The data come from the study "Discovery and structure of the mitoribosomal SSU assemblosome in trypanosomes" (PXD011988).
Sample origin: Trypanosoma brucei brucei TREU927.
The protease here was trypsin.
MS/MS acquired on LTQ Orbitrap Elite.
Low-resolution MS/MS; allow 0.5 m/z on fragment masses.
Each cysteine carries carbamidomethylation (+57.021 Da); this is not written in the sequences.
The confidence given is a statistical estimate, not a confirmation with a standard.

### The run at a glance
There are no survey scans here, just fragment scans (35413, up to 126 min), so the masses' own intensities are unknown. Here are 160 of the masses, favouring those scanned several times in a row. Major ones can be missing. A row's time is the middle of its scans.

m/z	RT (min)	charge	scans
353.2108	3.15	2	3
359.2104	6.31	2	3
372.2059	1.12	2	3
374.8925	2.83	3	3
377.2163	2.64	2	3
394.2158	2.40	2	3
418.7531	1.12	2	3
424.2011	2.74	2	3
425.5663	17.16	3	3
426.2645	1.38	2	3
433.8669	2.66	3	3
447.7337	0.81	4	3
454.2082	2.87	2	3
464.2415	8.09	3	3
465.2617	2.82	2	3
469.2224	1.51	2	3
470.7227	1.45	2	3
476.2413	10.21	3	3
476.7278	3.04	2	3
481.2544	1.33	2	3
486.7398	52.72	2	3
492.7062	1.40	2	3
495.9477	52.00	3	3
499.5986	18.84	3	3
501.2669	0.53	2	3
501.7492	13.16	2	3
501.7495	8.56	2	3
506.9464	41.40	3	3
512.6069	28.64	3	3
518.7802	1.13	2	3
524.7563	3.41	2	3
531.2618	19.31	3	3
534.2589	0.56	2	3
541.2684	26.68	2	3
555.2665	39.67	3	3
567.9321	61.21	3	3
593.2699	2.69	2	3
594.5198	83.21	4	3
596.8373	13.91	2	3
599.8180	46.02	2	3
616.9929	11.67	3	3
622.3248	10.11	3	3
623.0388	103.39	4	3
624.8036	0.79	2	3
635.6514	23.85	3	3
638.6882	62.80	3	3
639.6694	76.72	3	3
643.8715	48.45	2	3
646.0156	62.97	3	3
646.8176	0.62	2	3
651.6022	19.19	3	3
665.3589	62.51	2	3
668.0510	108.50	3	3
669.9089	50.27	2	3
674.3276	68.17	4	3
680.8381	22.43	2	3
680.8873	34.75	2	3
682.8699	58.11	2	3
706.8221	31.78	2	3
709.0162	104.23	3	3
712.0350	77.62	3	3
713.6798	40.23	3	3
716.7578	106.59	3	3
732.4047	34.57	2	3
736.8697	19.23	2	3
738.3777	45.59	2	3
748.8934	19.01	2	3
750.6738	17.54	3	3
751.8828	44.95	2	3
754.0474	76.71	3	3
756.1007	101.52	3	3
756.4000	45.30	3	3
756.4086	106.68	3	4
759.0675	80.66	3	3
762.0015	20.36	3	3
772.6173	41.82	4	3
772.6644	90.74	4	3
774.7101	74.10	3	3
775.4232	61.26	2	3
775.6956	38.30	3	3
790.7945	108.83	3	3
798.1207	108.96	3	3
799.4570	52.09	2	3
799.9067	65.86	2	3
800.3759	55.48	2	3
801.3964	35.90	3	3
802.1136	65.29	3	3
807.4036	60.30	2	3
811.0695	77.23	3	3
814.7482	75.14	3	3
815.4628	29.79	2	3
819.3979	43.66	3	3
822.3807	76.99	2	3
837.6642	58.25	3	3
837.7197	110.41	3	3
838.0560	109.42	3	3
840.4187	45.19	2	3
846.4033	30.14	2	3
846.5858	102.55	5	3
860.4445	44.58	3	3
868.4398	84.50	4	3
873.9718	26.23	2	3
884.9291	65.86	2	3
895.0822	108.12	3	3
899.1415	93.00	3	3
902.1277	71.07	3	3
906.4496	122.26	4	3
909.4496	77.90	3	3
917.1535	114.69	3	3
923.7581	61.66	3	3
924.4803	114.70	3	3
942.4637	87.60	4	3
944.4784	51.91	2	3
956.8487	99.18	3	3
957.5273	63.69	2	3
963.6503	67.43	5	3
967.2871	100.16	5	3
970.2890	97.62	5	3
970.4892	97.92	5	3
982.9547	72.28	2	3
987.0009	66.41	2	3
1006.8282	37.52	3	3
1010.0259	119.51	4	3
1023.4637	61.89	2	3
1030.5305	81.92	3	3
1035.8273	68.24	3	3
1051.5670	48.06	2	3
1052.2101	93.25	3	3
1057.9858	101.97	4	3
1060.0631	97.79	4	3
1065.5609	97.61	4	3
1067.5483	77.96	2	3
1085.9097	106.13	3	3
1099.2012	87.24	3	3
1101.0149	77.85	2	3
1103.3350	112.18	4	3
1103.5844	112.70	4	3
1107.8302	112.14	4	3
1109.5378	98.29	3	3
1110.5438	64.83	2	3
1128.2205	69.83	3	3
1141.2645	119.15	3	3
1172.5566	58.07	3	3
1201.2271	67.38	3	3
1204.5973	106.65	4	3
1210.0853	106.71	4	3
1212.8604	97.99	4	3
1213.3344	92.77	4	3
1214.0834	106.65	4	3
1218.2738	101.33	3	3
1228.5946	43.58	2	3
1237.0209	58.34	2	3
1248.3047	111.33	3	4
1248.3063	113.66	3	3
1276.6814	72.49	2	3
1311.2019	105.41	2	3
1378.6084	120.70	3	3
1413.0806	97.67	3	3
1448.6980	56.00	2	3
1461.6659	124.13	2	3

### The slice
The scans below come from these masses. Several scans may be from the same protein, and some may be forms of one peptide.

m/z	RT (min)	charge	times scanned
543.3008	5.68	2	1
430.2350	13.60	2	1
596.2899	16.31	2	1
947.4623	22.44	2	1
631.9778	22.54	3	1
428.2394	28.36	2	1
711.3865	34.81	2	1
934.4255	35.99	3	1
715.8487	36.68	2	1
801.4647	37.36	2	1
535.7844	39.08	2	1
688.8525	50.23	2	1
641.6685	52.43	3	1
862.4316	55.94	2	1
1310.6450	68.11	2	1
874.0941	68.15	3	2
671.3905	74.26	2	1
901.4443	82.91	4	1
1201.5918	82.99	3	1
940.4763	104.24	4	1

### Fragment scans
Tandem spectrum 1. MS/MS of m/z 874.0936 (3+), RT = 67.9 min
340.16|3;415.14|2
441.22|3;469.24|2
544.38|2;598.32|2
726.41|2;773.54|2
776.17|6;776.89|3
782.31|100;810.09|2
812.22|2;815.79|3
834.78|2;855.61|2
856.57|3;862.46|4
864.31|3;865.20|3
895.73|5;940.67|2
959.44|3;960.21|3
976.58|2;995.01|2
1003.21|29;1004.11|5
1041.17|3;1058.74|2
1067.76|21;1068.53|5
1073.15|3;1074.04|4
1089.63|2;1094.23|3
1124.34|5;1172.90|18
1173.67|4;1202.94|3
Assignment: EFPIESQCVLLSSFGSLGVEHER
P(correct): 90%
Explained peaks:
441.22,y3
469.24,b4-H2O
598.32,b5-H2O
726.41,y6
782.31,y21^3
895.73,y16^2
959.44,y17^2
976.58,b18^2
1003.21,y18^2
1067.76,y19^2
1124.34,y20^2
1172.90,y21^2

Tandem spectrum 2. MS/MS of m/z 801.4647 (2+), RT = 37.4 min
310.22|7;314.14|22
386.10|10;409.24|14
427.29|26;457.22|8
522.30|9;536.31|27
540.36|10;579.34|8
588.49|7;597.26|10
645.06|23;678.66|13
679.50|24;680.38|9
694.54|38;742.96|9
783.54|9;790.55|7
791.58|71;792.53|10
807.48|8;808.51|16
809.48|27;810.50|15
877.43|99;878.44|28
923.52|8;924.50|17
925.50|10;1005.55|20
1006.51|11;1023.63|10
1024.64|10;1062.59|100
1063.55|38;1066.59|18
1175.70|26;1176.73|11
Assignment: TIVLIGKPEDVVYR
P(correct): 99%
Explained peaks:
314.14,b3
409.24,b4-H2O
427.29,b4
522.30,b5-H2O
536.31,y4
540.36,b5
579.34,b6-H2O
588.49,y10^2
597.26,b6
645.06,y11^2
694.54,y12^2
877.43,y7
878.44,y7 M+1
1005.55,y8
1006.51,y8 M+1
1062.59,y9
1063.55,y9 M+1
1066.59,b10
1175.70,y10
1176.73,y10 M+1

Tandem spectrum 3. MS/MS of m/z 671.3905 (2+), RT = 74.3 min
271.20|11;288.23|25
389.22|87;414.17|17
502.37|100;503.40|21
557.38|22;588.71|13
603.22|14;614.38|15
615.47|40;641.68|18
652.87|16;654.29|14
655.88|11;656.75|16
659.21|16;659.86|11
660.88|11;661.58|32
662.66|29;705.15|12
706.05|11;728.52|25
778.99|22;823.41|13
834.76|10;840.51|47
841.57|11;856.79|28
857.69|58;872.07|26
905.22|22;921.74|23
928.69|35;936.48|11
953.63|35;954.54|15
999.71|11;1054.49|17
Assignment: DLNAAELLLTIR
P(correct): 99%
Explained peaks:
271.20,y2-NH3
288.23,y2
389.22,y3
414.17,b4
502.37,y4
503.40,y4 M+1
557.38,y10^2
614.38,b6
615.47,y5
728.52,y6
823.41,b8-NH3
840.51,b8
841.57,b8 M+1
857.69,y7
928.69,y8
936.48,b9-NH3
953.63,b9
954.54,b9 M+1
999.71,y9
1054.49,b10

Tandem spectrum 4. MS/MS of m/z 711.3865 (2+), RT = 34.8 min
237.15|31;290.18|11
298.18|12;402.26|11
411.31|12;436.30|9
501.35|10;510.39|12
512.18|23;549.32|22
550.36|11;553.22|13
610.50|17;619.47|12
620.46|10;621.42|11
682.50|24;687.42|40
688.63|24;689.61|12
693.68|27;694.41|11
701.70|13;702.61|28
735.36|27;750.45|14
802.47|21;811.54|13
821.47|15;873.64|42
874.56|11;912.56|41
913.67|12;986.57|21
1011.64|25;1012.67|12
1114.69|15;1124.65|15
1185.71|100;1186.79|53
Assignment: HVAQLADWVVQR
P(correct): 99%
Explained peaks:
237.15,b2
290.18,b3-H2O
402.26,y3
436.30,b4
501.35,y4
549.32,b5
687.42,y5
702.61,parent-H2O^2
735.36,b7
802.47,y6
873.64,y7
874.56,y7 M+1
986.57,y8
1114.69,y9
1185.71,y10
1186.79,y10 M+1

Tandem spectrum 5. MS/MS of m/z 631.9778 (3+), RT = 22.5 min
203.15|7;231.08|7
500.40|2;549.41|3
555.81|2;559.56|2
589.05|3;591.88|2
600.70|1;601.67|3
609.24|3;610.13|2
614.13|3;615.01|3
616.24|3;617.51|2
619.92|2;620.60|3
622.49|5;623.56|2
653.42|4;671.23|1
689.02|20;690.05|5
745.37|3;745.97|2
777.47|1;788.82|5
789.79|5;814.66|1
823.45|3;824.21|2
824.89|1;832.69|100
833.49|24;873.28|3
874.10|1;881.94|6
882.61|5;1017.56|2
Assignment: MVSSIAENREELTDATK
P(correct): 99%
Explained peaks:
653.42,y11^2
689.02,y12^2
745.37,y13^2
832.69,y15^2
881.94,y16^2

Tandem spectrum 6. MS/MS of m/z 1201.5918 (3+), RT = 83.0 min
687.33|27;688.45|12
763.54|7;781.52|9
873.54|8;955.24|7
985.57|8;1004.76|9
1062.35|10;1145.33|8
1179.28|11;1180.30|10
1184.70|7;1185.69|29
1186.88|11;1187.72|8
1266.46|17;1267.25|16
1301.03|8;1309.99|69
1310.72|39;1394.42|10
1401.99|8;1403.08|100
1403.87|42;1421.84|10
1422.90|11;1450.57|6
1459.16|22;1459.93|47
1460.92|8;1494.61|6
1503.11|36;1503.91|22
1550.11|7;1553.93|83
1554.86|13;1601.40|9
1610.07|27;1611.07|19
Relative to scan 4, this peptide measures about 2181.00 Da heavier. Recurring here: that scan's y5, y7 and y10.
Assignment: AVDVITSLWSMNYDVEDDKHVAQLADWVVQR
P(correct): 90%
Explained peaks:
687.33,y5
688.45,y5 M+1
781.52,b8-H2O
873.54,y7
955.24,y16^2
985.57,b9
1004.76,y17^2
1062.35,y18^2
1145.33,y29^3
1185.69,y10
1186.88,y10 M+1
1266.46,y21^2
1309.99,y22^2
1403.08,y23^2
1421.84,y12
1459.16,y24^2 or b26^2
1503.11,y25^2
1550.11,y13
1610.07,y27^2

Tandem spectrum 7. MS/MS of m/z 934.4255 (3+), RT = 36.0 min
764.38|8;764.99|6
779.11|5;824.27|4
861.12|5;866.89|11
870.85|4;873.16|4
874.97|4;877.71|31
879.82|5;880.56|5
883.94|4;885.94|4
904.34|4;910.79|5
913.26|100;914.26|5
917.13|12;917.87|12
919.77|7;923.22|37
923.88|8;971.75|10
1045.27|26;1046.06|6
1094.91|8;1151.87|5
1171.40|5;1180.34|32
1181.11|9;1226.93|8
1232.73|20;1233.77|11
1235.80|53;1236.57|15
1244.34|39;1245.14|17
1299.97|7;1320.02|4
Assignment: unidentified

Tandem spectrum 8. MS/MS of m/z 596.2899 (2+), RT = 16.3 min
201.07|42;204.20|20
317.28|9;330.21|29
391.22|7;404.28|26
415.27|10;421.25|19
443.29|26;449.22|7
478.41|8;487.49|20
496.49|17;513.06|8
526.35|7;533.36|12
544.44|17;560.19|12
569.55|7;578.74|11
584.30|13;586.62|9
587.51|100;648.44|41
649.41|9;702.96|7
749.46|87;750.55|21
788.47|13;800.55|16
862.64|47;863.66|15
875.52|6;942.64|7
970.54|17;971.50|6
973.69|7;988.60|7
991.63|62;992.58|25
Assignment: AEELTDESIGK
P(correct): 99%
Explained peaks:
201.07,b2
204.20,y2
317.28,y3
330.21,b3
404.28,y4
415.27,a4
443.29,b4
487.49,y9-H2O^2
496.49,y9^2
526.35,b5-H2O
533.36,y5
544.44,b5
587.51,parent-H2O^2
648.44,y6
649.41,y6 M+1
749.46,y7
750.55,y7 M+1
788.47,b7
862.64,y8
863.66,y8 M+1
875.52,b8
970.54,b9-H2O
973.69,y9-H2O
988.60,b9
991.63,y9
992.58,y9 M+1

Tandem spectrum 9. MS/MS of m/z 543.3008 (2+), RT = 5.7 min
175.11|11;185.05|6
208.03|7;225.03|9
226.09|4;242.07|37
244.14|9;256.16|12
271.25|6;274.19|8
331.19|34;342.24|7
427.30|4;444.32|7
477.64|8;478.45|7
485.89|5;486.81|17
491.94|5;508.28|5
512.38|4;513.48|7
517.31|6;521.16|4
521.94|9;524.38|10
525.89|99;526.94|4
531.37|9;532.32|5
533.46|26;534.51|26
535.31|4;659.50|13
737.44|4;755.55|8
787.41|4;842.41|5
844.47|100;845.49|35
Assignment: LQGQQSISPK
P(correct): 99%
Explained peaks:
225.03,b2-NH3
242.07,b2
244.14,y2
271.25,a3
331.19,y3
444.32,y4
486.81,y9^2
531.37,y5
534.51,parent-H2O^2
659.50,y6
737.44,b7-H2O
755.55,b7
787.41,y7
842.41,b8
844.47,y8
845.49,y8 M+1

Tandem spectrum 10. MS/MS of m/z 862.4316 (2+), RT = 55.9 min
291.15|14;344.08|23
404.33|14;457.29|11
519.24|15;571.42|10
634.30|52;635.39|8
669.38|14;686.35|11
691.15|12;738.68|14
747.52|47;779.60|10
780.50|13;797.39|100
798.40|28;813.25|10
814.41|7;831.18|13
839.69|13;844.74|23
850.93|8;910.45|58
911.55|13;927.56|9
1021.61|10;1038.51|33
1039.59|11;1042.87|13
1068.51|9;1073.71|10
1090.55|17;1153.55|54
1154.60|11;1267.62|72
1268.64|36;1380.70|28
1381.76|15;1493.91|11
Assignment: VMLLNDQLYDDLGSK
P(correct): 99%
Explained peaks:
291.15,y3
344.08,b3
404.33,y4
457.29,b4
519.24,y5
571.42,b5
634.30,y6
635.39,y6 M+1
669.38,b6-NH3
686.35,b6
691.15,y12^2
747.52,y13^2
797.39,y7
798.40,y7 M+1
814.41,b7
910.45,y8
911.55,y8 M+1
927.56,b8
1038.51,y9
1039.59,y9 M+1
1090.55,b9
1153.55,y10
1154.60,y10 M+1
1267.62,y11
1268.64,y11 M+1
1380.70,y12
1381.76,y12 M+1
1493.91,y13

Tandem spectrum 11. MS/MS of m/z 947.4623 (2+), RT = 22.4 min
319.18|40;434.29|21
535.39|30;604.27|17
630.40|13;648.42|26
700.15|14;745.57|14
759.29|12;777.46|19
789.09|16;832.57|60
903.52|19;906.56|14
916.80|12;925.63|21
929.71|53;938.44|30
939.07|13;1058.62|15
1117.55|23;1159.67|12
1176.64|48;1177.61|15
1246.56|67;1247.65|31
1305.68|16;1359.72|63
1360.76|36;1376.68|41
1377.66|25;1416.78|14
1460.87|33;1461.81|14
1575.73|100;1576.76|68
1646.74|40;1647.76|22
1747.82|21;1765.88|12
Assignment: MVSSIAENREELTDATK
P(correct): 99%
Explained peaks:
319.18,y3
434.29,y4
535.39,y5
630.40,y6-H2O
648.42,y6
745.57,y13^2
777.46,y7
789.09,y14^2
832.57,y15^2 or b8
906.56,y8
938.44,parent-H2O^2
1117.55,b10
1159.67,y10-NH3
1176.64,y10
1177.61,y10 M+1
1246.56,b11
1247.65,b11 M+1
1305.68,y11
1359.72,b12
1360.76,b12 M+1
1376.68,y12
1377.66,y12 M+1
1460.87,b13
1461.81,b13 M+1
1575.73,b14
1646.74,b15
1647.76,b15 M+1
1747.82,b16

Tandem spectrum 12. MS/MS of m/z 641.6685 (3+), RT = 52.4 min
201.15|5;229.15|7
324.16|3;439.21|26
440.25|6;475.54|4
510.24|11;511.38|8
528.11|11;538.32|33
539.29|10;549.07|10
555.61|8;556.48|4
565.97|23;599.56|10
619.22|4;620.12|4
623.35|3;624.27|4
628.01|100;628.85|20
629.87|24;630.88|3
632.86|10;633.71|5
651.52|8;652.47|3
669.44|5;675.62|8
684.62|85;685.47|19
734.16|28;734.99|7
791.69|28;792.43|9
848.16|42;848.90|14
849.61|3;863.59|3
Assignment: EVLDVLGTFMIHHQGAR
P(correct): 99%
Explained peaks:
201.15,a2
324.16,b3-H2O
439.21,b4-H2O
440.25,b4-H2O M+1
475.54,y8^2
528.11,y14^3
538.32,b5-H2O
539.29,b5-H2O M+1
549.07,y9^2
565.97,y15^3
599.56,y10^2
628.01,y11^2
651.52,b6-H2O
652.47,b6-H2O M+1
669.44,b6
684.62,y12^2
734.16,y13^2
791.69,y14^2
848.16,y15^2

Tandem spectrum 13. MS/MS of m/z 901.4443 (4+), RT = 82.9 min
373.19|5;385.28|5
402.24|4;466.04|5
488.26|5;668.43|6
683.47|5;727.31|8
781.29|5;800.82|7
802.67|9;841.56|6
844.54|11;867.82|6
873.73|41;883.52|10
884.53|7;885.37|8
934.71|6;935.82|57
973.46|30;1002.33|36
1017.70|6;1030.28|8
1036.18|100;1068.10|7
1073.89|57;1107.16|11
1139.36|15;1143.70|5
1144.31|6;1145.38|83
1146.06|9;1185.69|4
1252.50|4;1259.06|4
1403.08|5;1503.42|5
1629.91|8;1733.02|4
Assignment: AVDVITSLWSMNYDVEDDKHVAQLADWVVQR
P(correct): 90%
Explained peaks:
402.24,y3
668.43,b7-H2O
802.67,y6
844.54,y21^3
873.73,y22^3 or y7
934.71,b25^3
935.82,y23^3
973.46,y24^3
1002.33,y25^3
1030.28,y26-NH3^3 or y26-H2O^3
1036.18,y26^3
1073.89,y27^3
1139.36,y29-NH3^3 or y29-H2O^3
1145.38,y29^3
1403.08,y23^2

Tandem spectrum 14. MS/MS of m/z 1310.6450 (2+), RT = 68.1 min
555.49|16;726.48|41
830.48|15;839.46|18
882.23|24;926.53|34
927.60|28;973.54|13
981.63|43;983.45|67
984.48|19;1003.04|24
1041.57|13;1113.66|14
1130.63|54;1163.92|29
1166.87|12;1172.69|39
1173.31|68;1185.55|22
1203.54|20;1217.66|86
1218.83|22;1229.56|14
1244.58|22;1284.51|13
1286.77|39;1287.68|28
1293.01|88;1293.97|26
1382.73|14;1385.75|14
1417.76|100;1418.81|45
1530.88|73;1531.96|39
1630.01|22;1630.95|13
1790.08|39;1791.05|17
The same neutral mass as scan 1, at another charge and at about the same time. Recurring here: scan 1's y6, y18^2 and y21^2.
Assignment: EFPIESQCVLLSSFGSLGVEHER
P(correct): 99%
Explained peaks:
726.48,y6
839.46,y7
926.53,y8
973.54,b8-H2O
983.45,y9
984.48,y9 M+1
1003.04,y18^2
1113.66,y10-NH3
1130.63,y10
1172.69,y21^2
1185.55,b10-H2O
1203.54,b10
1217.66,y11
1218.83,y11 M+1
1385.75,b12-H2O
1417.76,y13
1418.81,y13 M+1
1530.88,y14
1531.96,y14 M+1
1630.01,y15
1630.95,y15 M+1
1790.08,y16
1791.05,y16 M+1

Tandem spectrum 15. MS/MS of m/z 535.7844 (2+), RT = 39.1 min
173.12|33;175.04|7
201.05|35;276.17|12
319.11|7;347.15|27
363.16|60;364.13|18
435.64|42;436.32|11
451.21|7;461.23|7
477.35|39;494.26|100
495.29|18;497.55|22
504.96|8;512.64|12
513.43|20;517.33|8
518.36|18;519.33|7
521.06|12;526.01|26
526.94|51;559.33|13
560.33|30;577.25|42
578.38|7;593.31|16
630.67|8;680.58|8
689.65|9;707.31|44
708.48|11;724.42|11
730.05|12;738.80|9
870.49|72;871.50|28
Assignment: SLYNVFATR
P(correct): 99%
Explained peaks:
173.12,a2
175.04,y1
201.05,b2
276.17,y2
347.15,y3
364.13,b3
435.64,y7^2
461.23,b4-NH3
494.26,y4
495.29,y4 M+1
526.94,parent-H2O^2
559.33,b5-H2O
577.25,b5
578.38,b5 M+1
593.31,y5
707.31,y6
708.48,y6 M+1
724.42,b6
870.49,y7
871.50,y7 M+1

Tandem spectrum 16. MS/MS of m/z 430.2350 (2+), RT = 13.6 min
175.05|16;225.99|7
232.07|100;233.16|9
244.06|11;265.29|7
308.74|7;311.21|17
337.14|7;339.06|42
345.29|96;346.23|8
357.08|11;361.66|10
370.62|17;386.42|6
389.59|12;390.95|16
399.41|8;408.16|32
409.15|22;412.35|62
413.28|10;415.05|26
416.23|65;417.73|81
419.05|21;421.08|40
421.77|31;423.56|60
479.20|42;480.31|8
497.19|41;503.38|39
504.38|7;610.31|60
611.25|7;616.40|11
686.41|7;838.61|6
Assignment: ENLSALGR
P(correct): 98%
Explained peaks:
175.05,y1
225.99,b2-H2O
232.07,y2
244.06,b2
308.74,y6^2
339.06,b3-H2O
345.29,y3
357.08,b3
416.23,y4
421.08,parent-H2O^2
497.19,b5-H2O
503.38,y5
504.38,y5 M+1
610.31,b6-H2O
616.40,y6

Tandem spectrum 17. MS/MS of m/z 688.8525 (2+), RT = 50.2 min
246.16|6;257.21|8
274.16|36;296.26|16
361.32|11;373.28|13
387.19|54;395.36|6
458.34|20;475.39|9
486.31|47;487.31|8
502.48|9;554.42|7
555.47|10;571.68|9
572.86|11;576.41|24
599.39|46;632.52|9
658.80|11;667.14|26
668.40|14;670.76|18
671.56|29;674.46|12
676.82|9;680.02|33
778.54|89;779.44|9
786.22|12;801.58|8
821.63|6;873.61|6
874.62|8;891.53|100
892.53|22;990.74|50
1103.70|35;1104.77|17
Assignment: LCLVLSDTNWR
P(correct): 99%
Explained peaks:
246.16,a2
257.21,b2-NH3
274.16,b2
361.32,y2
387.19,b3
458.34,a4 or y3-NH3
475.39,y3
486.31,b4
487.31,b4 M+1
576.41,y4
599.39,b5
632.52,y10^2
668.40,b6-H2O
674.46,y5-NH3
680.02,parent-H2O^2
778.54,y6
779.44,y6 M+1
801.58,b7
873.61,y7-H2O
874.62,a8 or y7-NH3
891.53,y7
892.53,y7 M+1
990.74,y8
1103.70,y9
1104.77,y9 M+1

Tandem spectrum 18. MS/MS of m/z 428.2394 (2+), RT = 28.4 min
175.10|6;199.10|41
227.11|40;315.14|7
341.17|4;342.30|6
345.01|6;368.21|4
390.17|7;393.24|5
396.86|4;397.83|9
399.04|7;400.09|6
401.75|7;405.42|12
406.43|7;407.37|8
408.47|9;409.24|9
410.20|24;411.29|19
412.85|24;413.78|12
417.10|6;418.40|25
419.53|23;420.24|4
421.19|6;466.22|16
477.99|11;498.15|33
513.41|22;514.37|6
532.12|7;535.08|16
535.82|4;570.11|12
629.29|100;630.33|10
Assignment: LLYGFSR
P(correct): 60%
Explained peaks:
175.10,y1
199.10,a2
227.11,b2
315.14,y5^2
390.17,b3
409.24,y3
466.22,y4
629.29,y5
630.33,y5 M+1

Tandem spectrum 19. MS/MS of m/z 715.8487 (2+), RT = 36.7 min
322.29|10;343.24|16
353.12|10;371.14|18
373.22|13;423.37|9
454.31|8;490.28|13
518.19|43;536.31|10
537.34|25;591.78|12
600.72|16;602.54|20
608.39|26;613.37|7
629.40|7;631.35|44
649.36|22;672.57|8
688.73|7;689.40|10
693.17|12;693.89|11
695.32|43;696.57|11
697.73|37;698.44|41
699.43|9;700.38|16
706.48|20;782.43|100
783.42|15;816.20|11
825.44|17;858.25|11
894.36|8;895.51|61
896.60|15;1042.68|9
Assignment: ETTGFLSSANTFR
P(correct): 99%
Explained peaks:
322.29,y2
371.14,b4-H2O
423.37,y3
518.19,b5-H2O
536.31,b5
537.34,y4
608.39,y5
631.35,b6-H2O
649.36,b6
695.32,y6
782.43,y7
783.42,y7 M+1
894.36,b9
895.51,y8
896.60,y8 M+1
1042.68,y9

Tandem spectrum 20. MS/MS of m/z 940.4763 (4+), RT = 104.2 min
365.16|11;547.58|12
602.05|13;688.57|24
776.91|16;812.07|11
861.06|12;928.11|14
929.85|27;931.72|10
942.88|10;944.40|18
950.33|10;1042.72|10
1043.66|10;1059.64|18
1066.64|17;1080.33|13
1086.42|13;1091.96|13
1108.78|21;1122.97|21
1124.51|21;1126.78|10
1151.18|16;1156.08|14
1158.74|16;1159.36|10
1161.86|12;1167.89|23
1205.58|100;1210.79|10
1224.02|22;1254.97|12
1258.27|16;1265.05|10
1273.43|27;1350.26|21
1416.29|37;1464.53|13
Assignment: no confident match

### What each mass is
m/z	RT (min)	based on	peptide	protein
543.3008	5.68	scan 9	LQGQQSISPK	RNA-editing substrate-binding complex 6 protein domain-containing protein (Q384R6)
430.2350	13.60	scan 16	ENLSALGR	RNA-editing substrate-binding complex 6 protein domain-containing protein (Q384R6)
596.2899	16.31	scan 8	AEELTDESIGK	RNA-editing substrate-binding complex 6 protein domain-containing protein (Q384R6)
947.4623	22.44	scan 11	MVSSIAENREELTDATK	RNA-editing substrate-binding complex 6 protein domain-containing protein (Q384R6)
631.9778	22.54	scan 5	MVSSIAENREELTDATK	RNA-editing substrate-binding complex 6 protein domain-containing protein (Q384R6)
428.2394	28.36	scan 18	LLYGFSR (uncertain)	RNA-editing substrate-binding complex 6 protein domain-containing protein (Q384R6), if the peptide is right
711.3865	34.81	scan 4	HVAQLADWVVQR	RNA-editing substrate-binding complex 6 protein domain-containing protein (Q384R6)
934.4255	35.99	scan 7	unknown	-
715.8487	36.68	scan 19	ETTGFLSSANTFR	Transmembrane protein (Q384E9)
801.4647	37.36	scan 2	TIVLIGKPEDVVYR	Transmembrane protein (Q384E9)
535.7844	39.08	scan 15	SLYNVFATR	RNA-editing substrate-binding complex 6 protein domain-containing protein (Q384R6)
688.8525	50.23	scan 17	LCLVLSDTNWR	RNA-editing substrate-binding complex 6 protein domain-containing protein (Q384R6)
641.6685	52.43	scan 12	EVLDVLGTFMIHHQGAR	RNA-editing substrate-binding complex 6 protein domain-containing protein (Q384R6)
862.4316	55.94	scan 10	VMLLNDQLYDDLGSK	RNA-editing substrate-binding complex 6 protein domain-containing protein (Q384R6)
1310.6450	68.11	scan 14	EFPIESQCVLLSSFGSLGVEHER	RNA-editing substrate-binding complex 6 protein domain-containing protein (Q384R6)
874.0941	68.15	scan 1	EFPIESQCVLLSSFGSLGVEHER	RNA-editing substrate-binding complex 6 protein domain-containing protein (Q384R6)
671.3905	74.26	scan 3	DLNAAELLLTIR	RNA-editing substrate-binding complex 6 protein domain-containing protein (Q384R6)
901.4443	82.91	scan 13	AVDVITSLWSMNYDVEDDKHVAQLADWVVQR	RNA-editing substrate-binding complex 6 protein domain-containing protein (Q384R6)
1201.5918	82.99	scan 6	AVDVITSLWSMNYDVEDDKHVAQLADWVVQR	RNA-editing substrate-binding complex 6 protein domain-containing protein (Q384R6)
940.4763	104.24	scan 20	unknown	-

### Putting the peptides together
- Scans 1, 3, 4, 5, 6, 8, 9, 10, 11, 12, 13, 14, 15, 16 and 17: 12 peptides of RNA-editing substrate-binding complex 6 protein domain-containing protein (Tb11.02.5390, Q384R6). These scans cover residues 825-833, 879-890, 895-909, 916-938, 943-1012, 1027-1036 and 1040-1064 of its 1087 residues. Scan 18 may belong here too.
- Scans 2 and 19: 2 peptides of Transmembrane protein (Tb11.12.0014, Q384E9). These scans cover residues 231-243 and 259-272 of its 277 residues.